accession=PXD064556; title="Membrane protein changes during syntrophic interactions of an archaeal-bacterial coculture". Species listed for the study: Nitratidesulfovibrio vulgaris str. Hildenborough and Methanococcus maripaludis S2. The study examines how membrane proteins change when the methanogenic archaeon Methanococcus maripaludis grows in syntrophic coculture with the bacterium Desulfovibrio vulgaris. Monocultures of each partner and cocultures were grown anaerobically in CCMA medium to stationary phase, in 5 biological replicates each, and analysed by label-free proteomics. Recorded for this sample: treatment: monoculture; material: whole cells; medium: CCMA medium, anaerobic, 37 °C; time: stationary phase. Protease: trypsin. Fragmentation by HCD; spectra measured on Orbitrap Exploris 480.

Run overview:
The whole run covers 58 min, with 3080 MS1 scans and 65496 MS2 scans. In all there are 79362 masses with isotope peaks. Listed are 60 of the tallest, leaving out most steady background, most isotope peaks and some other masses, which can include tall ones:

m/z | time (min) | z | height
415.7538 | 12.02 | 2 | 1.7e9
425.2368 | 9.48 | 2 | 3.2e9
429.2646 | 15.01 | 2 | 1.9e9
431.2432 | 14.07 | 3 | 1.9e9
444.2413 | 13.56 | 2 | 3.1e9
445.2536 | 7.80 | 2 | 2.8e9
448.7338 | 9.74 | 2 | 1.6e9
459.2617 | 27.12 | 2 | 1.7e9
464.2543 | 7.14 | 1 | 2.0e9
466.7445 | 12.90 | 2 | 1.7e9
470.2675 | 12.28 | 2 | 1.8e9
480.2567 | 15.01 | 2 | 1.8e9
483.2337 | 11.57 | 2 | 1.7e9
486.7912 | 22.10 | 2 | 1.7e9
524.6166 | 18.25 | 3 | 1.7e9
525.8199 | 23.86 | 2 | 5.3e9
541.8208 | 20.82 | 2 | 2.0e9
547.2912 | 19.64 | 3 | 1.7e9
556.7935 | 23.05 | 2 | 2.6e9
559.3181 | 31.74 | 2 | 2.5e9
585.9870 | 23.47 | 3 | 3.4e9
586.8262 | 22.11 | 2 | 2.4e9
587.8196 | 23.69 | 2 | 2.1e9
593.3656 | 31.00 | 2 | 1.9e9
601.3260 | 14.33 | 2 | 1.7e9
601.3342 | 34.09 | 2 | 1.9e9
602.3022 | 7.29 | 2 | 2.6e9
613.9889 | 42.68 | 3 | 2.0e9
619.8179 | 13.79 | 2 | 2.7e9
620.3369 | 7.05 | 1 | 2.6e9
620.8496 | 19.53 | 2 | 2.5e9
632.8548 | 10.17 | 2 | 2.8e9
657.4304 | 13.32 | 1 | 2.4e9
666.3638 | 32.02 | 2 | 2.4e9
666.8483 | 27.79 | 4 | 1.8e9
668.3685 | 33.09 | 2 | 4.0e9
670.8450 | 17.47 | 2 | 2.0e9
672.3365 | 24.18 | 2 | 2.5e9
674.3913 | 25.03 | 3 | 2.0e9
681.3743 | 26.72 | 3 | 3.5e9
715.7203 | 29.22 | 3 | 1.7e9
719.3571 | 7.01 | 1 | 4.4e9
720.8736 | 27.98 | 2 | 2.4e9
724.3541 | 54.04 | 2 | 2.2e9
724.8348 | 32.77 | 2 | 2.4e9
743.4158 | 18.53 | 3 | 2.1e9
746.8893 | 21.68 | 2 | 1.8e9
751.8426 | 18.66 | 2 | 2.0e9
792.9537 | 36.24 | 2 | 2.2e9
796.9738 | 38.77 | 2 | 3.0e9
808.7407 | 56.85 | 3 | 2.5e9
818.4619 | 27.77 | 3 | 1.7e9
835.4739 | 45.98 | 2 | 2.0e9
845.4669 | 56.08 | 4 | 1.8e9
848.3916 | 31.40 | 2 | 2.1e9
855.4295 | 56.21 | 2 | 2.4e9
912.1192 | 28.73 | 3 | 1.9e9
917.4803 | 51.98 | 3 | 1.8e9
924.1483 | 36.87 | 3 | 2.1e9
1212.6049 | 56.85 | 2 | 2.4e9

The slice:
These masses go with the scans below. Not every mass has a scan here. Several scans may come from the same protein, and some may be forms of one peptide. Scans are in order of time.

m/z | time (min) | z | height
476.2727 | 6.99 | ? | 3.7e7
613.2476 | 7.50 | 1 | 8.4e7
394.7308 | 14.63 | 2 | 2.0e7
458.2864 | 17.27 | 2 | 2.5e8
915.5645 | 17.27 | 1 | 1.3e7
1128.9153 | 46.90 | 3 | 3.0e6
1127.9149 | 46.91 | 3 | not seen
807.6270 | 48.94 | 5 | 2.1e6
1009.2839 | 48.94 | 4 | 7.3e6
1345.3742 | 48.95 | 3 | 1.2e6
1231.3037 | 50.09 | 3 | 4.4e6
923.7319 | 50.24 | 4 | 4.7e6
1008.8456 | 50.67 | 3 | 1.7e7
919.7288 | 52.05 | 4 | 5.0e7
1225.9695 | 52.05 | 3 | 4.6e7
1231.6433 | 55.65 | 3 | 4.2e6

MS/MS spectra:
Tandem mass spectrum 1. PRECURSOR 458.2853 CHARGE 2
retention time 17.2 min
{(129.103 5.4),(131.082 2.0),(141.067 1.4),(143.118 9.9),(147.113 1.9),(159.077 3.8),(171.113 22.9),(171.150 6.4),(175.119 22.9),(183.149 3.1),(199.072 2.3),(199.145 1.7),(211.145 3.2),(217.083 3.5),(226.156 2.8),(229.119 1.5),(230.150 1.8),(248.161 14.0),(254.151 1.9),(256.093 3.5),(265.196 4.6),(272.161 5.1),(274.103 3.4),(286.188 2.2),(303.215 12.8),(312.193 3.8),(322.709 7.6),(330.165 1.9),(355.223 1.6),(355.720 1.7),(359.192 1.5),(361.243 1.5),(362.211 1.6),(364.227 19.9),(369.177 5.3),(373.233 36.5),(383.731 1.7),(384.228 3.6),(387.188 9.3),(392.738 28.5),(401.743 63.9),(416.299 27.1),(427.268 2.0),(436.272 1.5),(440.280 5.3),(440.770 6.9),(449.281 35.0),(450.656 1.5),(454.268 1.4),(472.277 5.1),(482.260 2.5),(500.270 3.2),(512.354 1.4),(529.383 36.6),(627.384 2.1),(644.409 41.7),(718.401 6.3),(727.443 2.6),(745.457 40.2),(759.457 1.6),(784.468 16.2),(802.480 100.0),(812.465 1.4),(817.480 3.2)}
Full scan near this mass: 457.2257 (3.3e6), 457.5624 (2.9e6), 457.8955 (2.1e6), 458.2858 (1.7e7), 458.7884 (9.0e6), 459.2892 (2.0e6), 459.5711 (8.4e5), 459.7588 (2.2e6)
Proposed peptide: LGTDLLKR (99%)
Annotated peaks:
{(129.103 5.4) = n/a,(131.082 2.0) = internal GT-CO,(141.067 1.4) = internal GT-H2O,(143.118 9.9) = a2,(147.113 1.9) = n/a,(159.077 3.8) = internal GT,(171.113 22.9) = b2,(171.150 6.4) = n/a,(175.119 22.9) = y1,(183.149 3.1) = n/a,(199.072 2.3) = internal TD-H2O,(199.145 1.7) = n/a,(211.145 3.2) = n/a,(217.083 3.5) = internal TD,(226.156 2.8) = n/a,(229.119 1.5) = internal DL,(230.150 1.8) = n/a,(248.161 14.0) = n/a,(254.151 1.9) = b3-H2O,(256.093 3.5) = internal GTD-H2O,(265.196 4.6) = y4²⁺,(272.161 5.1) = b3,(274.103 3.4) = internal GTD,(286.188 2.2) = y2-NH3,(303.215 12.8) = y2,(312.193 3.8) = n/a,(322.709 7.6) = y5²⁺,(330.165 1.9) = internal TDL,(355.223 1.6) = n/a,(355.720 1.7) = n/a,(359.192 1.5) = a4,(361.243 1.5) = n/a,(362.211 1.6) = n/a,(364.227 19.9) = y6-H2O²⁺,(369.177 5.3) = b4-H2O,(373.233 36.5) = y6²⁺,(383.731 1.7) = n/a,(384.228 3.6) = n/a,(387.188 9.3) = b4,(392.738 28.5) = y7-H2O²⁺,(401.743 63.9) = y7²⁺,(416.299 27.1) = y3,(427.268 2.0) = n/a,(436.272 1.5) = n/a,(440.280 5.3) = n/a,(440.770 6.9) = n/a,(449.281 35.0) = prec-H2O²⁺,(450.656 1.5) = n/a,(454.268 1.4) = n/a,(472.277 5.1) = a5,(482.260 2.5) = b5-H2O,(500.270 3.2) = b5,(512.354 1.4) = y4-NH3,(529.383 36.6) = y4,(627.384 2.1) = y5-NH3,(644.409 41.7) = y5,(718.401 6.3) = n/a,(727.443 2.6) = y6-H2O,(745.457 40.2) = y6,(759.457 1.6) = n/a,(784.468 16.2) = y7-H2O,(802.480 100.0) = y7,(812.465 1.4) = n/a,(817.480 3.2) = n/a}

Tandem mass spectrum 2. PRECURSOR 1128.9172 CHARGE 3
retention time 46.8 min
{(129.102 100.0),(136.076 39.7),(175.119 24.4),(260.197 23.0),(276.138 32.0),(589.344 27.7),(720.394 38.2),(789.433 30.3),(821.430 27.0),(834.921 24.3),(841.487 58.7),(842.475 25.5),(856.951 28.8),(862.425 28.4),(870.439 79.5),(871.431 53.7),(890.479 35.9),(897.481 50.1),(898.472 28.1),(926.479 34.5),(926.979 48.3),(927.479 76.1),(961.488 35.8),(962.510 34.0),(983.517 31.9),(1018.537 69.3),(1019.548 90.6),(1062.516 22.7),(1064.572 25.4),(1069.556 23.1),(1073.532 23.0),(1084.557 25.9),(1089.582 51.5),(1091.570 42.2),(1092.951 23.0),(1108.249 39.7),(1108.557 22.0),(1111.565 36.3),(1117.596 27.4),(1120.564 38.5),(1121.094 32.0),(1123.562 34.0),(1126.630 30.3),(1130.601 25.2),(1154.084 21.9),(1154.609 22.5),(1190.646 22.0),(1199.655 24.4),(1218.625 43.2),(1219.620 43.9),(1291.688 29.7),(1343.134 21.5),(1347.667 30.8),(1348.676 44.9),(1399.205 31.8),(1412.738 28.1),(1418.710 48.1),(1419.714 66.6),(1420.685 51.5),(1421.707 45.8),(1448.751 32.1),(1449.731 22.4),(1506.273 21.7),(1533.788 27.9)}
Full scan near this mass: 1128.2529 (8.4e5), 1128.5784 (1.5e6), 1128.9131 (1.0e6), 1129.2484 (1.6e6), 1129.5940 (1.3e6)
Proposed peptide: MVKHGVVMDVTN(deam)VEQALIAEEAGATAVMALER via the M+1 peak (70%); else MVKHGVVMDVTNVEQ(deam)ALIAEEAGATAVMALER via the M+1 peak (15%)
Annotated peaks under the best match:
{(129.102 100.0) = n/a,(136.076 39.7) = n/a,(175.119 24.4) = y1,(260.197 23.0) = n/a,(276.138 32.0) = n/a,(589.344 27.7) = n/a,(720.394 38.2) = n/a,(789.433 30.3) = y7,(821.430 27.0) = n/a,(834.921 24.3) = b15²⁺,(841.487 58.7) = n/a,(842.475 25.5) = n/a,(856.951 28.8) = n/a,(862.425 28.4) = n/a,(870.439 79.5) = b16²⁺,(871.431 53.7) = n/a,(890.479 35.9) = y8,(897.481 50.1) = n/a,(898.472 28.1) = n/a,(926.479 34.5) = n/a,(926.979 48.3) = b17²⁺,(927.479 76.1) = b17²⁺ isotope,(961.488 35.8) = n/a,(962.510 34.0) = n/a,(983.517 31.9) = b18²⁺,(1018.537 69.3) = y10,(1019.548 90.6) = y10 isotope,(1062.516 22.7) = n/a,(1064.572 25.4) = n/a,(1069.556 23.1) = n/a,(1073.532 23.0) = n/a,(1084.557 25.9) = n/a,(1089.582 51.5) = y11,(1091.570 42.2) = n/a,(1092.951 23.0) = n/a,(1108.249 39.7) = n/a,(1108.557 22.0) = n/a,(1111.565 36.3) = n/a,(1117.596 27.4) = n/a,(1120.564 38.5) = n/a,(1121.094 32.0) = n/a,(1123.562 34.0) = n/a,(1126.630 30.3) = n/a,(1130.601 25.2) = n/a,(1154.084 21.9) = n/a,(1154.609 22.5) = n/a,(1190.646 22.0) = n/a,(1199.655 24.4) = n/a,(1218.625 43.2) = y12,(1219.620 43.9) = y12 isotope,(1291.688 29.7) = n/a,(1343.134 21.5) = n/a,(1347.667 30.8) = y13,(1348.676 44.9) = y13 isotope,(1399.205 31.8) = n/a,(1412.738 28.1) = n/a,(1418.710 48.1) = y14,(1419.714 66.6) = y14 isotope,(1420.685 51.5) = n/a,(1421.707 45.8) = n/a,(1448.751 32.1) = b28²⁺,(1449.731 22.4) = n/a,(1506.273 21.7) = n/a,(1533.788 27.9) = n/a}

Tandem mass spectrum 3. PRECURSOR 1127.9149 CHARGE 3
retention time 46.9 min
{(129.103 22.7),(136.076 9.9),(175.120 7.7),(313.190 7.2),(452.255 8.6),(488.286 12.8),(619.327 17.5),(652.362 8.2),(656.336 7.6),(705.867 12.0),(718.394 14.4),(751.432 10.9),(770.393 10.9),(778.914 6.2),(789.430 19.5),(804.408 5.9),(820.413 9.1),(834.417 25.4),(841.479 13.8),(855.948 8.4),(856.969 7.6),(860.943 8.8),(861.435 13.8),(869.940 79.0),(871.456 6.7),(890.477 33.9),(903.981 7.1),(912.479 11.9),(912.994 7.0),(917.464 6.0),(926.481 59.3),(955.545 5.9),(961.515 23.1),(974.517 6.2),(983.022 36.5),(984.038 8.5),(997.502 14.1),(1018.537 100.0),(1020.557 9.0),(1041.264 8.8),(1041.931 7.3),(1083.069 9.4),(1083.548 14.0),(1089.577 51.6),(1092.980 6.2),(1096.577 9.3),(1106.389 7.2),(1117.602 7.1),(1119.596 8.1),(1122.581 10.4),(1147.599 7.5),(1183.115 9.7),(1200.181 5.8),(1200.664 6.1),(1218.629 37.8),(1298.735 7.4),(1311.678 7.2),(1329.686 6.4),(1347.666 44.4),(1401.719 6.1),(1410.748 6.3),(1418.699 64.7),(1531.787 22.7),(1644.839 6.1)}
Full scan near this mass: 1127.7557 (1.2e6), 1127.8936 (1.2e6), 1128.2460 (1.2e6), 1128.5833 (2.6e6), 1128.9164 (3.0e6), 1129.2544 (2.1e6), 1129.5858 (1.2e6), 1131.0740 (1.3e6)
Proposed peptide: unidentified

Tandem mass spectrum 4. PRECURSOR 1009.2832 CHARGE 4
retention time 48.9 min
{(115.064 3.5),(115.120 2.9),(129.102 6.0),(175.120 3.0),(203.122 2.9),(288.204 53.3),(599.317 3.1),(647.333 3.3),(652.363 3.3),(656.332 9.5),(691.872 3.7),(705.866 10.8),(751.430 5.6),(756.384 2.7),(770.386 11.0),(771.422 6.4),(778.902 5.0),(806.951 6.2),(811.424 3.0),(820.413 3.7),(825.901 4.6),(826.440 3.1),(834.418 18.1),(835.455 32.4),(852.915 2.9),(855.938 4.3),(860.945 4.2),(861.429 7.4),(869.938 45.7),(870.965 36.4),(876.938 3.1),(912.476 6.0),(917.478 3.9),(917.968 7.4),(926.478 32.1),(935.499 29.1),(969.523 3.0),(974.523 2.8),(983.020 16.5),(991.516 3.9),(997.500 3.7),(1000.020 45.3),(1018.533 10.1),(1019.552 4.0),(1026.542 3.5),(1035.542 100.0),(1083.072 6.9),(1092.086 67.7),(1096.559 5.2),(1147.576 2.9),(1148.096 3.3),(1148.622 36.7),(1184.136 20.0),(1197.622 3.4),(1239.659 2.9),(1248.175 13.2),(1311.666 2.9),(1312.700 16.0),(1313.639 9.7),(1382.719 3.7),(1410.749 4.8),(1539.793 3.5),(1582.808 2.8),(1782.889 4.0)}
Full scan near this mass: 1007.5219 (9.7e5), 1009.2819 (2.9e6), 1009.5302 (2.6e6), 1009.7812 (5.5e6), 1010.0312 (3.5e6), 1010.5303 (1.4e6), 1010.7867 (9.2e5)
Proposed peptide: MVKHGVVMDVTNVEQALIAEEAGATAVMALERVPADIR (99%)
Annotated peaks:
{(115.064 3.5) = n/a,(115.120 2.9) = n/a,(129.102 6.0) = n/a,(175.120 3.0) = y1,(203.122 2.9) = a2,(288.204 53.3) = y2,(599.317 3.1) = b11²⁺,(647.333 3.3) = b12-H2O²⁺,(652.363 3.3) = b6,(656.332 9.5) = b12²⁺,(691.872 3.7) = n/a,(705.866 10.8) = b13²⁺,(751.430 5.6) = b7,(756.384 2.7) = n/a,(770.386 11.0) = b14²⁺,(771.422 6.4) = y14²⁺,(778.902 5.0) = n/a,(806.951 6.2) = y15²⁺,(811.424 3.0) = n/a,(820.413 3.7) = n/a,(825.901 4.6) = b15-NH3²⁺,(826.440 3.1) = y16-H2O²⁺,(834.418 18.1) = b15²⁺,(835.455 32.4) = y16²⁺,(852.915 2.9) = n/a,(855.938 4.3) = n/a,(860.945 4.2) = b16-H2O²⁺,(861.429 7.4) = b16-NH3²⁺,(869.938 45.7) = b16²⁺,(870.965 36.4) = y17²⁺,(876.938 3.1) = n/a,(912.476 6.0) = n/a,(917.478 3.9) = b17-H2O²⁺,(917.968 7.4) = b17-NH3²⁺,(926.478 32.1) = b17²⁺,(935.499 29.1) = y18²⁺,(969.523 3.0) = n/a,(974.523 2.8) = b18-NH3²⁺,(983.020 16.5) = b18²⁺,(991.516 3.9) = y19-NH3²⁺,(997.500 3.7) = b9,(1000.020 45.3) = y19²⁺,(1018.533 10.1) = b19²⁺,(1019.552 4.0) = n/a,(1026.542 3.5) = y20-H2O²⁺,(1035.542 100.0) = y20²⁺,(1083.072 6.9) = b20²⁺,(1092.086 67.7) = y21²⁺,(1096.559 5.2) = b10,(1147.576 2.9) = b21²⁺,(1148.096 3.3) = n/a,(1148.622 36.7) = y22²⁺,(1184.136 20.0) = y23²⁺,(1197.622 3.4) = b11,(1239.659 2.9) = y24-NH3²⁺,(1248.175 13.2) = y24²⁺,(1311.666 2.9) = b12,(1312.700 16.0) = y25²⁺,(1313.639 9.7) = n/a,(1382.719 3.7) = b27²⁺,(1410.749 4.8) = b13,(1539.793 3.5) = b14,(1582.808 2.8) = n/a,(1782.889 4.0) = n/a}

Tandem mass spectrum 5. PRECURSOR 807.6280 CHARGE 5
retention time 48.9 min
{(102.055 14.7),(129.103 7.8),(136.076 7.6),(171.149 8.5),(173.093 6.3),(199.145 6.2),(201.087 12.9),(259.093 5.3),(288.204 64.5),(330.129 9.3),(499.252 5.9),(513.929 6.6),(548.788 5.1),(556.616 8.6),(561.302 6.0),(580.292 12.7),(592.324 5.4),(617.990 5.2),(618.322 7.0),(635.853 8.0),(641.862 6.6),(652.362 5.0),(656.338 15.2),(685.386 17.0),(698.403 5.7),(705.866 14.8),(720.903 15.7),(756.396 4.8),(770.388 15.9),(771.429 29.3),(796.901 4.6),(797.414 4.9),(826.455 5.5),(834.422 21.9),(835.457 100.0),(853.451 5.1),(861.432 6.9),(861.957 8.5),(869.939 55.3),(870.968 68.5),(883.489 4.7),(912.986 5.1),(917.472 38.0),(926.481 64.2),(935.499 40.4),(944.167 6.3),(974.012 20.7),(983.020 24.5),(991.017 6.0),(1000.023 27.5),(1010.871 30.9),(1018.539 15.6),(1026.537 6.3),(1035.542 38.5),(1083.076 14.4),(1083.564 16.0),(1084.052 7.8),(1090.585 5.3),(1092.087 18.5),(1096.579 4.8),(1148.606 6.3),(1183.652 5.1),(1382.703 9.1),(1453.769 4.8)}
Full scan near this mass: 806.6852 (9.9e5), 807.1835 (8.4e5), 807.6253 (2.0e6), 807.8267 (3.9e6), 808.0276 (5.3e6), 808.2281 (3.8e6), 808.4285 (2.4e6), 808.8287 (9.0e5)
Same neutral mass as scan 4, in a different charge state and at about the same time. Shared peaks include scan 4's y2, y14²⁺, y16²⁺, y17²⁺, y18²⁺, y19²⁺, y20²⁺ and y21²⁺.
Proposed peptide: MVKHGVVMDVTNVEQALIAEEAGATAVMALERVPADIR (99%)
Annotated peaks:
{(102.055 14.7) = imm E,(129.103 7.8) = n/a,(136.076 7.6) = n/a,(171.149 8.5) = internal VV-CO,(173.093 6.3) = internal AT,(199.145 6.2) = internal VV,(201.087 12.9) = internal AE,(259.093 5.3) = internal EE,(288.204 64.5) = y2,(330.129 9.3) = internal AEE,(499.252 5.9) = b9²⁺,(513.929 6.6) = b14³⁺,(548.788 5.1) = b10²⁺,(556.616 8.6) = b15³⁺,(561.302 6.0) = n/a,(580.292 12.7) = b16³⁺,(592.324 5.4) = n/a,(617.990 5.2) = b17³⁺,(618.322 7.0) = b17³⁺ isotope,(635.853 8.0) = y11²⁺,(641.862 6.6) = n/a,(652.362 5.0) = b6,(656.338 15.2) = b12²⁺,(685.386 17.0) = y12²⁺,(698.403 5.7) = n/a,(705.866 14.8) = b13²⁺,(720.903 15.7) = y13²⁺,(756.396 4.8) = n/a,(770.388 15.9) = b14²⁺,(771.429 29.3) = y14²⁺,(796.901 4.6) = n/a,(797.414 4.9) = n/a,(826.455 5.5) = y16-H2O²⁺,(834.422 21.9) = b15²⁺,(835.457 100.0) = y16²⁺,(853.451 5.1) = n/a,(861.432 6.9) = b16-NH3²⁺,(861.957 8.5) = n/a,(869.939 55.3) = b16²⁺,(870.968 68.5) = y17²⁺,(883.489 4.7) = n/a,(912.986 5.1) = n/a,(917.472 38.0) = b17-H2O²⁺,(926.481 64.2) = b17²⁺,(935.499 40.4) = y18²⁺,(944.167 6.3) = n/a,(974.012 20.7) = b18-H2O²⁺,(983.020 24.5) = b18²⁺,(991.017 6.0) = y19-H2O²⁺,(1000.023 27.5) = y19²⁺,(1010.871 30.9) = n/a,(1018.539 15.6) = b19²⁺,(1026.537 6.3) = y20-H2O²⁺,(1035.542 38.5) = y20²⁺,(1083.076 14.4) = b20²⁺,(1083.564 16.0) = y21-NH3²⁺,(1084.052 7.8) = n/a,(1090.585 5.3) = n/a,(1092.087 18.5) = y21²⁺,(1096.579 4.8) = b10,(1148.606 6.3) = n/a,(1183.652 5.1) = n/a,(1382.703 9.1) = b27²⁺,(1453.769 4.8) = n/a}

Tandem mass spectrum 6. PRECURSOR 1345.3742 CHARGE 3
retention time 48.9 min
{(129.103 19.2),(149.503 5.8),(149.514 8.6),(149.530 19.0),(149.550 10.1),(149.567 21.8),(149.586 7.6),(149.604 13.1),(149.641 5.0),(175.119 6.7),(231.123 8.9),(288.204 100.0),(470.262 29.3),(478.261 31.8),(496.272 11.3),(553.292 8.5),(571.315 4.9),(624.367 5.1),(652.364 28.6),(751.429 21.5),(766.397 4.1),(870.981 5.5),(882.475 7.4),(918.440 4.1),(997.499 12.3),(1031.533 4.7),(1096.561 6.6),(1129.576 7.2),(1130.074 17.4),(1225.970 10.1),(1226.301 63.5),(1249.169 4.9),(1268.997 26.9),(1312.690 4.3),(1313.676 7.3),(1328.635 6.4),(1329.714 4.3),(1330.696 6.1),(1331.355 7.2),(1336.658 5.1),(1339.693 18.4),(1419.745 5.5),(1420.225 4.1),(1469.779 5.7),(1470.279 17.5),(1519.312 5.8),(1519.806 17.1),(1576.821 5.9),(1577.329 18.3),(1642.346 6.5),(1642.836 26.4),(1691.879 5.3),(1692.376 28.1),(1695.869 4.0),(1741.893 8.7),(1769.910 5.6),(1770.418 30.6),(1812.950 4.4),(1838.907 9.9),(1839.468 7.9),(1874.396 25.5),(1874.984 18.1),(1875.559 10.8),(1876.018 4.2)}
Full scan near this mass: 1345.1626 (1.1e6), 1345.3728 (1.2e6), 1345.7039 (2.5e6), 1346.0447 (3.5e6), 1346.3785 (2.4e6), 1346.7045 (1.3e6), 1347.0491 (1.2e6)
Same neutral mass as scan 5, at another charge and at about the same time. The peaks in common include scan 5's b6, b10, y2 and y17²⁺.
Proposed peptide: MVKHGVVMDVTNVEQALIAEEAGATAVMALERVPADIR (90%)
Annotated peaks:
{(129.103 19.2) = n/a,(149.503 5.8) = n/a,(149.514 8.6) = n/a,(149.530 19.0) = n/a,(149.550 10.1) = n/a,(149.567 21.8) = n/a,(149.586 7.6) = n/a,(149.604 13.1) = n/a,(149.641 5.0) = n/a,(175.119 6.7) = y1,(231.123 8.9) = n/a,(288.204 100.0) = y2,(470.262 29.3) = n/a,(478.261 31.8) = n/a,(496.272 11.3) = b4,(553.292 8.5) = b5,(571.315 4.9) = y5,(624.367 5.1) = a6,(652.364 28.6) = b6,(751.429 21.5) = b7,(766.397 4.1) = n/a,(870.981 5.5) = y17²⁺,(882.475 7.4) = b8,(918.440 4.1) = n/a,(997.499 12.3) = b9,(1031.533 4.7) = n/a,(1096.561 6.6) = b10,(1129.576 7.2) = n/a,(1130.074 17.4) = n/a,(1225.970 10.1) = y35³⁺,(1226.301 63.5) = n/a,(1249.169 4.9) = n/a,(1268.997 26.9) = n/a,(1312.690 4.3) = y25²⁺,(1313.676 7.3) = n/a,(1328.635 6.4) = n/a,(1329.714 4.3) = n/a,(1330.696 6.1) = n/a,(1331.355 7.2) = n/a,(1336.658 5.1) = n/a,(1339.693 18.4) = prec-NH3³⁺,(1419.745 5.5) = n/a,(1420.225 4.1) = n/a,(1469.779 5.7) = y28²⁺,(1470.279 17.5) = y28²⁺ isotope,(1519.312 5.8) = y29²⁺,(1519.806 17.1) = y29²⁺ isotope,(1576.821 5.9) = y30²⁺,(1577.329 18.3) = y30²⁺ isotope,(1642.346 6.5) = y31²⁺,(1642.836 26.4) = n/a,(1691.879 5.3) = y32²⁺,(1692.376 28.1) = n/a,(1695.869 4.0) = n/a,(1741.893 8.7) = n/a,(1769.910 5.6) = y34²⁺,(1770.418 30.6) = n/a,(1812.950 4.4) = n/a,(1838.907 9.9) = n/a,(1839.468 7.9) = n/a,(1874.396 25.5) = n/a,(1874.984 18.1) = n/a,(1875.559 10.8) = n/a,(1876.018 4.2) = n/a}

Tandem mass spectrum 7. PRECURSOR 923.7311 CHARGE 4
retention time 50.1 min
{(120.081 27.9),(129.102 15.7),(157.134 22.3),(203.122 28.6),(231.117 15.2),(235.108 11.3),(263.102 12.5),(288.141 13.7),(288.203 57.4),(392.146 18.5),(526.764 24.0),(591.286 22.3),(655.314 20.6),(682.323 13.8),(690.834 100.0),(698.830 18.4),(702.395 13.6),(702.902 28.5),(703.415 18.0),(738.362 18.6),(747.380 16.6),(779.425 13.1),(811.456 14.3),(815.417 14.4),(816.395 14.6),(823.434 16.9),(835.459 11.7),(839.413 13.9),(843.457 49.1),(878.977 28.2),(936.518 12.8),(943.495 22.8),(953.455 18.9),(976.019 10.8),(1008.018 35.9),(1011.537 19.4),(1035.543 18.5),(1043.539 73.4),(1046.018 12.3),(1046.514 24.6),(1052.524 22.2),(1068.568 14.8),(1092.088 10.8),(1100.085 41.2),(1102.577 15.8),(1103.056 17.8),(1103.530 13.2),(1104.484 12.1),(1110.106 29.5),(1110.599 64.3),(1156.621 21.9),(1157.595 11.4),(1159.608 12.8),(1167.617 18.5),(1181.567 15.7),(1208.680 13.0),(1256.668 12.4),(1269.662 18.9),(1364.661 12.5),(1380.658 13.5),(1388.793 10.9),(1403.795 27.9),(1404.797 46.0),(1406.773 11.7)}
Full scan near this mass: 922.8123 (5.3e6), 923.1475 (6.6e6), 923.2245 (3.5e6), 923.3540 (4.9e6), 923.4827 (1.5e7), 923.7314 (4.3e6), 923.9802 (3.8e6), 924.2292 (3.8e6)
Proposed peptide: HGVVMDVTNVEQALIAEEAGATAVM(ox)ALERVPADIR (90%)
Annotated peaks:
{(120.081 27.9) = n/a,(129.102 15.7) = n/a,(157.134 22.3) = n/a,(203.122 28.6) = internal VM-CO,(231.117 15.2) = internal VM,(235.108 11.3) = n/a,(263.102 12.5) = n/a,(288.141 13.7) = n/a,(288.203 57.4) = y2,(392.146 18.5) = n/a,(526.764 24.0) = b10²⁺,(591.286 22.3) = b11²⁺,(655.314 20.6) = b12²⁺,(682.323 13.8) = b13-NH3²⁺,(690.834 100.0) = b13²⁺,(698.830 18.4) = n/a,(702.395 13.6) = n/a,(702.902 28.5) = n/a,(703.415 18.0) = n/a,(738.362 18.6) = b7,(747.380 16.6) = b14²⁺,(779.425 13.1) = y14²⁺,(811.456 14.3) = y16-CH4SO²⁺,(815.417 14.4) = n/a,(816.395 14.6) = n/a,(823.434 16.9) = n/a,(835.459 11.7) = n/a,(839.413 13.9) = b8,(843.457 49.1) = y16²⁺,(878.977 28.2) = y17²⁺,(936.518 12.8) = n/a,(943.495 22.8) = y18²⁺,(953.455 18.9) = b9,(976.019 10.8) = y19-CH4SO²⁺,(1008.018 35.9) = y19²⁺,(1011.537 19.4) = y20-CH4SO²⁺,(1035.543 18.5) = n/a,(1043.539 73.4) = y20²⁺,(1046.018 12.3) = n/a,(1046.514 24.6) = n/a,(1052.524 22.2) = b10,(1068.568 14.8) = n/a,(1092.088 10.8) = n/a,(1100.085 41.2) = y21²⁺,(1102.577 15.8) = n/a,(1103.056 17.8) = n/a,(1103.530 13.2) = n/a,(1104.484 12.1) = n/a,(1110.106 29.5) = n/a,(1110.599 64.3) = n/a,(1156.621 21.9) = y22²⁺,(1157.595 11.4) = n/a,(1159.608 12.8) = n/a,(1167.617 18.5) = n/a,(1181.567 15.7) = b11,(1208.680 13.0) = n/a,(1256.668 12.4) = n/a,(1269.662 18.9) = y11-NH3,(1364.661 12.5) = n/a,(1380.658 13.5) = b13,(1388.793 10.9) = n/a,(1403.795 27.9) = n/a,(1404.797 46.0) = n/a,(1406.773 11.7) = n/a}

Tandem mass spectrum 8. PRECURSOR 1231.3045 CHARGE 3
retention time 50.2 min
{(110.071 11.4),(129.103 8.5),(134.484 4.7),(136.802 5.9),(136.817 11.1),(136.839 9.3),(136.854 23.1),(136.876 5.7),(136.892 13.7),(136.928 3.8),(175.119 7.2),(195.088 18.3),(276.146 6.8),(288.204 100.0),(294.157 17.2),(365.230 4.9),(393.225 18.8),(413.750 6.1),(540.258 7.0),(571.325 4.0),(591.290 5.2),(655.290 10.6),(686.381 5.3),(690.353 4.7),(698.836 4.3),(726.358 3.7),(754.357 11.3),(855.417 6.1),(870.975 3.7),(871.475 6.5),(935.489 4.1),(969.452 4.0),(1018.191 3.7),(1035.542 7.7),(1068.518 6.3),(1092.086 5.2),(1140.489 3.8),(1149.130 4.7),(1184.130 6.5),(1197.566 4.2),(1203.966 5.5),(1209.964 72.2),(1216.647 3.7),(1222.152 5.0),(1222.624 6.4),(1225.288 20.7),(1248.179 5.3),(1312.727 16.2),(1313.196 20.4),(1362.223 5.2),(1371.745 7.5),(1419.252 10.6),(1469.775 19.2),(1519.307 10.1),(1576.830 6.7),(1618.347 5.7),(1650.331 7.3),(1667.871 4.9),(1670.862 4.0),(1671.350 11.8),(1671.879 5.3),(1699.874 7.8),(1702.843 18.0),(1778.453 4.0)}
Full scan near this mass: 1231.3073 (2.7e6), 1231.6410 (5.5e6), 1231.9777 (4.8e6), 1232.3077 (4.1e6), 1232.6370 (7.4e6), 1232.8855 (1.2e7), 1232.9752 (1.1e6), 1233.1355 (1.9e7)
Compared with scan 6, this peptide measures about 342.21 Da lighter. Shared peaks include scan 6's y1, y2, y5, y17²⁺, y28²⁺, y29²⁺ and y30²⁺. Moved by the same mass: scan 6's b8 to 540.258 (b5 here), b9 to 655.290 (b6 here), b10 to 754.357 (b7 here).
Proposed peptide: HGVVM(ox)DVTNVEQALIAEEAGATAVMALERVPADIR (99%)
Annotated peaks:
{(110.071 11.4) = imm H,(129.103 8.5) = n/a,(134.484 4.7) = n/a,(136.802 5.9) = n/a,(136.817 11.1) = n/a,(136.839 9.3) = n/a,(136.854 23.1) = n/a,(136.876 5.7) = n/a,(136.892 13.7) = n/a,(136.928 3.8) = n/a,(175.119 7.2) = y1,(195.088 18.3) = b2,(276.146 6.8) = b3-H2O,(288.204 100.0) = y2,(294.157 17.2) = b3,(365.230 4.9) = a4,(393.225 18.8) = b4,(413.750 6.1) = y7²⁺,(540.258 7.0) = b5,(571.325 4.0) = y5,(591.290 5.2) = b6-CH4SO,(655.290 10.6) = b6,(686.381 5.3) = n/a,(690.353 4.7) = n/a,(698.836 4.3) = b13²⁺,(726.358 3.7) = a7,(754.357 11.3) = b7,(855.417 6.1) = b8,(870.975 3.7) = y17²⁺,(871.475 6.5) = y17²⁺ isotope,(935.489 4.1) = y18²⁺,(969.452 4.0) = b9,(1018.191 3.7) = n/a,(1035.542 7.7) = y20²⁺,(1068.518 6.3) = b10,(1092.086 5.2) = y21²⁺,(1140.489 3.8) = n/a,(1149.130 4.7) = n/a,(1184.130 6.5) = y23²⁺,(1197.566 4.2) = b11,(1203.966 5.5) = n/a,(1209.964 72.2) = prec-CH4SO³⁺,(1216.647 3.7) = n/a,(1222.152 5.0) = n/a,(1222.624 6.4) = n/a,(1225.288 20.7) = prec-H2O³⁺,(1248.179 5.3) = y24²⁺,(1312.727 16.2) = n/a,(1313.196 20.4) = n/a,(1362.223 5.2) = y26²⁺,(1371.745 7.5) = n/a,(1419.252 10.6) = y27²⁺,(1469.775 19.2) = y28²⁺,(1519.307 10.1) = y29²⁺,(1576.830 6.7) = y30²⁺,(1618.347 5.7) = y31-CH4SO²⁺,(1650.331 7.3) = y31²⁺,(1667.871 4.9) = y32-CH4SO²⁺,(1670.862 4.0) = n/a,(1671.350 11.8) = n/a,(1671.879 5.3) = n/a,(1699.874 7.8) = y32²⁺,(1702.843 18.0) = b33²⁺,(1778.453 4.0) = n/a}

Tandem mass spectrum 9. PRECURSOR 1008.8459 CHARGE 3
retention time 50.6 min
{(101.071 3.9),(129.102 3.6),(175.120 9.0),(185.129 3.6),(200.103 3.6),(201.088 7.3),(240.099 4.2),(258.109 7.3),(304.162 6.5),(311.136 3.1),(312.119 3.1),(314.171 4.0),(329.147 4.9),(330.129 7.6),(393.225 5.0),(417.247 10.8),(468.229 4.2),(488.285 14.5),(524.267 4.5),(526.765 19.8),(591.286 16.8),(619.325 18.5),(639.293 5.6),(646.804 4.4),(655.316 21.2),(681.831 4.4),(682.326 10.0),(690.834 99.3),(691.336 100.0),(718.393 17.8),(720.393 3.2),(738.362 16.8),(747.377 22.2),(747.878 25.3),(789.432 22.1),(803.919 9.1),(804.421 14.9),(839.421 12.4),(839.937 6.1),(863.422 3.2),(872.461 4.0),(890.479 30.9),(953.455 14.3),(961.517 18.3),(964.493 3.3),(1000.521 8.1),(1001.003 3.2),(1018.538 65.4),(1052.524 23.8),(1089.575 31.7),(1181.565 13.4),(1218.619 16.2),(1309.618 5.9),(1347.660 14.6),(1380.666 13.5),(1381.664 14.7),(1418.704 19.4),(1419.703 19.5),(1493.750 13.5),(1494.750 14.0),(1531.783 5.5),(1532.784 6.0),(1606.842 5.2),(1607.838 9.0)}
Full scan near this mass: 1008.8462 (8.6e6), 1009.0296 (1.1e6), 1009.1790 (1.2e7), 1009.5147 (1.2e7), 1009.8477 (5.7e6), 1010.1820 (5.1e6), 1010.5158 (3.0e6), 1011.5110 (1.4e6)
Compared with scan 7, this peptide measures about 667.38 Da lighter. Recurring here: scan 7's b10, b10²⁺, b11, b11²⁺, b12²⁺, b13, b13²⁺ and b14²⁺.
Proposed peptide: HGVVMDVTNVEQALIAEEAGATAVMALER (99%)
Annotated peaks:
{(101.071 3.9) = imm Q,(129.102 3.6) = n/a,(175.120 9.0) = y1,(185.129 3.6) = internal AL,(200.103 3.6) = internal QA,(201.088 7.3) = internal AE,(240.099 4.2) = internal EQ-H2O,(258.109 7.3) = internal EQ,(304.162 6.5) = y2,(311.136 3.1) = internal EQA-H2O,(312.119 3.1) = internal AEE-H2O,(314.171 4.0) = internal IAE,(329.147 4.9) = internal EQA,(330.129 7.6) = internal AEE,(393.225 5.0) = b4,(417.247 10.8) = y3,(468.229 4.2) = b9-H2O²⁺,(488.285 14.5) = y4,(524.267 4.5) = b5,(526.765 19.8) = b10²⁺,(591.286 16.8) = b11²⁺,(619.325 18.5) = y5,(639.293 5.6) = b6,(646.804 4.4) = b12-NH3²⁺,(655.316 21.2) = b12²⁺,(681.831 4.4) = b13-H2O²⁺,(682.326 10.0) = b13-NH3²⁺,(690.834 99.3) = b13²⁺,(691.336 100.0) = b13²⁺ isotope,(718.393 17.8) = y6,(720.393 3.2) = n/a,(738.362 16.8) = b7,(747.377 22.2) = b14²⁺,(747.878 25.3) = b14²⁺ isotope,(789.432 22.1) = y7,(803.919 9.1) = b15²⁺,(804.421 14.9) = b15²⁺ isotope,(839.421 12.4) = n/a,(839.937 6.1) = n/a,(863.422 3.2) = n/a,(872.461 4.0) = y8-H2O,(890.479 30.9) = y8,(953.455 14.3) = b9,(961.517 18.3) = y9,(964.493 3.3) = n/a,(1000.521 8.1) = y10-H2O,(1001.003 3.2) = n/a,(1018.538 65.4) = y10,(1052.524 23.8) = b10,(1089.575 31.7) = y11,(1181.565 13.4) = b11,(1218.619 16.2) = y12,(1309.618 5.9) = b12,(1347.660 14.6) = y13,(1380.666 13.5) = b13,(1381.664 14.7) = b13 isotope,(1418.704 19.4) = y14,(1419.703 19.5) = y14 isotope,(1493.750 13.5) = b14,(1494.750 14.0) = b14 isotope,(1531.783 5.5) = y15,(1532.784 6.0) = y15 isotope,(1606.842 5.2) = b15,(1607.838 9.0) = b15 isotope}

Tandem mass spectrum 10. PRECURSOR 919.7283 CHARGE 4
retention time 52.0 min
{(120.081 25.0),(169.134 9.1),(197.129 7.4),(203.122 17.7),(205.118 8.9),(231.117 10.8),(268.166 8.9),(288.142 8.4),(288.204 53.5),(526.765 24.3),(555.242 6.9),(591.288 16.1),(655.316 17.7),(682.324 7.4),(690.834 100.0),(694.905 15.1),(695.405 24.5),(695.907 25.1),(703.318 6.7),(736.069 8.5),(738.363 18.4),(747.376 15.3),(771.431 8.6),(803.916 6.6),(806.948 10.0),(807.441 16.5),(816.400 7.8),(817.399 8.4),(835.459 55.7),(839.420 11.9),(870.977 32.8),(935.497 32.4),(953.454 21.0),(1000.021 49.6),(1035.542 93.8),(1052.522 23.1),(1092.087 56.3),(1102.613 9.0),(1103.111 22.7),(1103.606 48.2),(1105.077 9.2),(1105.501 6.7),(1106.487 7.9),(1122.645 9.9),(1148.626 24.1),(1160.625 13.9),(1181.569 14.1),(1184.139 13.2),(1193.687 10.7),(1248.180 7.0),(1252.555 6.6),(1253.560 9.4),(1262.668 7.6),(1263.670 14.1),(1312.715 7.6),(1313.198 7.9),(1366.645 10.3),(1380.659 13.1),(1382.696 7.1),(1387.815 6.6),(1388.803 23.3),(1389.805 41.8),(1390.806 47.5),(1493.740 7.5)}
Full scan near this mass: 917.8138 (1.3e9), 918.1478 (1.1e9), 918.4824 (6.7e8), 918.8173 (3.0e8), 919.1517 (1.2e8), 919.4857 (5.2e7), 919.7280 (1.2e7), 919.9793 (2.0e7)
Against scan 8, this peptide measures about 16.01 Da lighter. Recurring here: scan 8's y2, y17²⁺, y18²⁺, y20²⁺, y21²⁺, y23²⁺ and y24²⁺. Shifted by that mass: that scan's b7 to 738.363, b8 to 839.420, b9 to 953.454, b10 to 1052.522, b11 to 1181.569.
Proposed peptide: HGVVMDVTNVEQALIAEEAGATAVMALERVPADIR (90%)
Annotated peaks:
{(120.081 25.0) = n/a,(169.134 9.1) = internal VP-CO,(197.129 7.4) = internal VP,(203.122 17.7) = internal VM-CO,(205.118 8.9) = n/a,(231.117 10.8) = internal VM,(268.166 8.9) = internal VPA,(288.142 8.4) = n/a,(288.204 53.5) = y2,(526.765 24.3) = b10²⁺,(555.242 6.9) = n/a,(591.288 16.1) = b11²⁺,(655.316 17.7) = b12²⁺,(682.324 7.4) = b13-NH3²⁺,(690.834 100.0) = b13²⁺,(694.905 15.1) = n/a,(695.405 24.5) = n/a,(695.907 25.1) = n/a,(703.318 6.7) = n/a,(736.069 8.5) = n/a,(738.363 18.4) = b7,(747.376 15.3) = b14²⁺,(771.431 8.6) = y14²⁺,(803.916 6.6) = b15²⁺,(806.948 10.0) = y15²⁺,(807.441 16.5) = n/a,(816.400 7.8) = n/a,(817.399 8.4) = n/a,(835.459 55.7) = y16²⁺,(839.420 11.9) = b8,(870.977 32.8) = y17²⁺,(935.497 32.4) = y18²⁺,(953.454 21.0) = b9,(1000.021 49.6) = y19²⁺,(1035.542 93.8) = y20²⁺,(1052.522 23.1) = b10,(1092.087 56.3) = y21²⁺,(1102.613 9.0) = n/a,(1103.111 22.7) = n/a,(1103.606 48.2) = n/a,(1105.077 9.2) = n/a,(1105.501 6.7) = n/a,(1106.487 7.9) = n/a,(1122.645 9.9) = n/a,(1148.626 24.1) = y22²⁺,(1160.625 13.9) = n/a,(1181.569 14.1) = b11,(1184.139 13.2) = y23²⁺,(1193.687 10.7) = n/a,(1248.180 7.0) = y24²⁺,(1252.555 6.6) = n/a,(1253.560 9.4) = n/a,(1262.668 7.6) = n/a,(1263.670 14.1) = n/a,(1312.715 7.6) = n/a,(1313.198 7.9) = n/a,(1366.645 10.3) = n/a,(1380.659 13.1) = b13,(1382.696 7.1) = n/a,(1387.815 6.6) = n/a,(1388.803 23.3) = n/a,(1389.805 41.8) = n/a,(1390.806 47.5) = n/a,(1493.740 7.5) = b14}

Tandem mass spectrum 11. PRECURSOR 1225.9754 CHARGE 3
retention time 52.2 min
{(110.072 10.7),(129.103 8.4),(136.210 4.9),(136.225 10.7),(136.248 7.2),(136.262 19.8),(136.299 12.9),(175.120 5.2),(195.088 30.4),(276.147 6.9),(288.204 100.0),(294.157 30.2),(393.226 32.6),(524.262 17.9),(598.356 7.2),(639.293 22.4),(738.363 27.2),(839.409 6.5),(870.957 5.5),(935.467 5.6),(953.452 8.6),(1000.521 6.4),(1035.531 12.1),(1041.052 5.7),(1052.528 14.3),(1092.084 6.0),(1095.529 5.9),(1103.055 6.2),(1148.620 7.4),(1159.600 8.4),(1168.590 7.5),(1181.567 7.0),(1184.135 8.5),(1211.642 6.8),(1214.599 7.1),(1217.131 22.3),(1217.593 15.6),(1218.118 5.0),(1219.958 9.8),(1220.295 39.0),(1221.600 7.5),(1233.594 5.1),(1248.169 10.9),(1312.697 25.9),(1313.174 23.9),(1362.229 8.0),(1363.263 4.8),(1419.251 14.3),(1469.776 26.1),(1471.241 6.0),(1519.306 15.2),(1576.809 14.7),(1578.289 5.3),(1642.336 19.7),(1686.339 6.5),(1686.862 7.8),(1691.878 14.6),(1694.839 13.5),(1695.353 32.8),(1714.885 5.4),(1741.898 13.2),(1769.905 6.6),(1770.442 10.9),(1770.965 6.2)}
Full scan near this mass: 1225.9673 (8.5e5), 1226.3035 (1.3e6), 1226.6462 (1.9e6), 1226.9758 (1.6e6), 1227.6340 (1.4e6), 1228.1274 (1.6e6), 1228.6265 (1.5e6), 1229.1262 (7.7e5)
The same neutral mass as scan 10, in a different charge state and at about the same time. The peaks in common include scan 10's b10, b11, y2, y20²⁺, y21²⁺, y22²⁺, y23²⁺ and y24²⁺.
Proposed peptide: HGVVMDVTNVEQALIAEEAGATAVMALERVPADIR (99%)
Annotated peaks:
{(110.072 10.7) = imm H,(129.103 8.4) = n/a,(136.210 4.9) = n/a,(136.225 10.7) = n/a,(136.248 7.2) = n/a,(136.262 19.8) = n/a,(136.299 12.9) = n/a,(175.120 5.2) = y1,(195.088 30.4) = b2,(276.147 6.9) = b3-H2O,(288.204 100.0) = y2,(294.157 30.2) = b3,(393.226 32.6) = b4,(524.262 17.9) = b5,(598.356 7.2) = n/a,(639.293 22.4) = b6,(738.363 27.2) = b7,(839.409 6.5) = b8,(870.957 5.5) = n/a,(935.467 5.6) = n/a,(953.452 8.6) = b9,(1000.521 6.4) = n/a,(1035.531 12.1) = y20²⁺,(1041.052 5.7) = n/a,(1052.528 14.3) = b10,(1092.084 6.0) = y21²⁺,(1095.529 5.9) = n/a,(1103.055 6.2) = n/a,(1148.620 7.4) = y22²⁺,(1159.600 8.4) = n/a,(1168.590 7.5) = n/a,(1181.567 7.0) = b11,(1184.135 8.5) = y23²⁺,(1211.642 6.8) = n/a,(1214.599 7.1) = n/a,(1217.131 22.3) = n/a,(1217.593 15.6) = n/a,(1218.118 5.0) = n/a,(1219.958 9.8) = prec-H2O³⁺,(1220.295 39.0) = prec-NH3³⁺,(1221.600 7.5) = n/a,(1233.594 5.1) = n/a,(1248.169 10.9) = y24²⁺,(1312.697 25.9) = y25²⁺,(1313.174 23.9) = n/a,(1362.229 8.0) = y26²⁺,(1363.263 4.8) = n/a,(1419.251 14.3) = y27²⁺,(1469.776 26.1) = y28²⁺,(1471.241 6.0) = n/a,(1519.306 15.2) = y29²⁺,(1576.809 14.7) = y30²⁺,(1578.289 5.3) = n/a,(1642.336 19.7) = y31²⁺,(1686.339 6.5) = b33-NH3²⁺,(1686.862 7.8) = n/a,(1691.878 14.6) = y32²⁺,(1694.839 13.5) = b33²⁺,(1695.353 32.8) = b33²⁺ isotope,(1714.885 5.4) = n/a,(1741.898 13.2) = n/a,(1769.905 6.6) = y34²⁺,(1770.442 10.9) = n/a,(1770.965 6.2) = n/a}

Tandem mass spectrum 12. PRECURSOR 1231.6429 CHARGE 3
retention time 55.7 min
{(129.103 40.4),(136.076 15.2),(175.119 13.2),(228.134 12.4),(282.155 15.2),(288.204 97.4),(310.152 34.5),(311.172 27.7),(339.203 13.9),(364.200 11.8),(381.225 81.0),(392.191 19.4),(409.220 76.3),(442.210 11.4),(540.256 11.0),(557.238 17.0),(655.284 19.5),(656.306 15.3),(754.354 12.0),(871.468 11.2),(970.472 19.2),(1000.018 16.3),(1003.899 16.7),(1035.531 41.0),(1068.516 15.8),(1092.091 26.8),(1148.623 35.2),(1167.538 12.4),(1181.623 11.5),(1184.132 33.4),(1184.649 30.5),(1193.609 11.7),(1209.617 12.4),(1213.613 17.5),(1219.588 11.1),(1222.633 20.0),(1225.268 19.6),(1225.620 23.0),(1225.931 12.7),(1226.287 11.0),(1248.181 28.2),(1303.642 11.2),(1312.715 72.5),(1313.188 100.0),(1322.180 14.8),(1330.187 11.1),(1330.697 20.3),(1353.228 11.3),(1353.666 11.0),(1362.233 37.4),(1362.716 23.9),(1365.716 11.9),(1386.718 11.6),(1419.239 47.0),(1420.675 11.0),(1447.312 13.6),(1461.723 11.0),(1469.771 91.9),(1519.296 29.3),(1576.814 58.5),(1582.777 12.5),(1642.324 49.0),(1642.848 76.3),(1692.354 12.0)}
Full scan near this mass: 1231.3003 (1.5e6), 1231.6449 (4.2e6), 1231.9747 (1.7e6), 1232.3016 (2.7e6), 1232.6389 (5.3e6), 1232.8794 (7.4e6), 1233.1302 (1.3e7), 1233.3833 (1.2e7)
Proposed peptide: H(ox)GVVMDVTNVEQALIAEEAGATAVMALERVPADIR via the M+1 peak (90%)
Annotated peaks:
{(129.103 40.4) = n/a,(136.076 15.2) = n/a,(175.119 13.2) = y1,(228.134 12.4) = n/a,(282.155 15.2) = a3,(288.204 97.4) = y2,(310.152 34.5) = b3,(311.172 27.7) = n/a,(339.203 13.9) = n/a,(364.200 11.8) = n/a,(381.225 81.0) = a4,(392.191 19.4) = n/a,(409.220 76.3) = b4,(442.210 11.4) = n/a,(540.256 11.0) = b5,(557.238 17.0) = n/a,(655.284 19.5) = b6,(656.306 15.3) = n/a,(754.354 12.0) = b7,(871.468 11.2) = n/a,(970.472 19.2) = n/a,(1000.018 16.3) = y19²⁺,(1003.899 16.7) = n/a,(1035.531 41.0) = y20²⁺,(1068.516 15.8) = b10,(1092.091 26.8) = y21²⁺,(1148.623 35.2) = y22²⁺,(1167.538 12.4) = n/a,(1181.623 11.5) = n/a,(1184.132 33.4) = y23²⁺,(1184.649 30.5) = n/a,(1193.609 11.7) = n/a,(1209.617 12.4) = n/a,(1213.613 17.5) = n/a,(1219.588 11.1) = n/a,(1222.633 20.0) = n/a,(1225.268 19.6) = n/a,(1225.620 23.0) = prec-NH3³⁺,(1225.931 12.7) = n/a,(1226.287 11.0) = n/a,(1248.181 28.2) = y24²⁺,(1303.642 11.2) = b26-H2O²⁺,(1312.715 72.5) = y25²⁺,(1313.188 100.0) = n/a,(1322.180 14.8) = n/a,(1330.187 11.1) = n/a,(1330.697 20.3) = n/a,(1353.228 11.3) = y26-H2O²⁺,(1353.666 11.0) = n/a,(1362.233 37.4) = y26²⁺,(1362.716 23.9) = n/a,(1365.716 11.9) = n/a,(1386.718 11.6) = n/a,(1419.239 47.0) = y27²⁺,(1420.675 11.0) = n/a,(1447.312 13.6) = n/a,(1461.723 11.0) = n/a,(1469.771 91.9) = y28²⁺,(1519.296 29.3) = y29²⁺,(1576.814 58.5) = y30²⁺,(1582.777 12.5) = n/a,(1642.324 49.0) = y31²⁺,(1642.848 76.3) = n/a,(1692.354 12.0) = n/a}

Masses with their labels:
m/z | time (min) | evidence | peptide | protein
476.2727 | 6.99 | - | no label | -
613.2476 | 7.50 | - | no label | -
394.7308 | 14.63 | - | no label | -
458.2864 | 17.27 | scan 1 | LGTDLLKR | pdxS
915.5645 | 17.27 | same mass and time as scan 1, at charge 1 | LGTDLLKR | pdxS
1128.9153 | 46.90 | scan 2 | MVKHGVVMDVTN(deam)VEQALIAEEAGATAVMALER via the M+1 peak (uncertain) | pdxS
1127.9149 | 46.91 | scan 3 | no label | -
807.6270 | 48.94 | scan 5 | MVKHGVVMDVTNVEQALIAEEAGATAVMALERVPADIR | pdxS
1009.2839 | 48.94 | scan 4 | MVKHGVVMDVTNVEQALIAEEAGATAVMALERVPADIR | pdxS
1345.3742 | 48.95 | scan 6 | MVKHGVVMDVTNVEQALIAEEAGATAVMALERVPADIR | pdxS
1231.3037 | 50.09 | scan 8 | HGVVM(ox)DVTNVEQALIAEEAGATAVMALERVPADIR | pdxS
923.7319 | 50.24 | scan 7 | HGVVMDVTNVEQALIAEEAGATAVM(ox)ALERVPADIR | pdxS
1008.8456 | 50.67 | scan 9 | HGVVMDVTNVEQALIAEEAGATAVMALER | pdxS
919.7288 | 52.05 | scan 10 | HGVVMDVTNVEQALIAEEAGATAVMALERVPADIR | pdxS
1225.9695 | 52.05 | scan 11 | HGVVMDVTNVEQALIAEEAGATAVMALERVPADIR | pdxS
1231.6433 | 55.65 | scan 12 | H(ox)GVVMDVTNVEQALIAEEAGATAVMALERVPADIR via the M+1 peak | pdxS

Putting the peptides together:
- Scans 1, 2, 4, 5, 6, 7, 8, 9, 10, 11 and 12: 5 peptides of Pyridoxal 5'-phosphate synthase subunit PdxS (pdxS, Q6M115). These scans cover residues 4-11 and 16-53 of its 299 residues.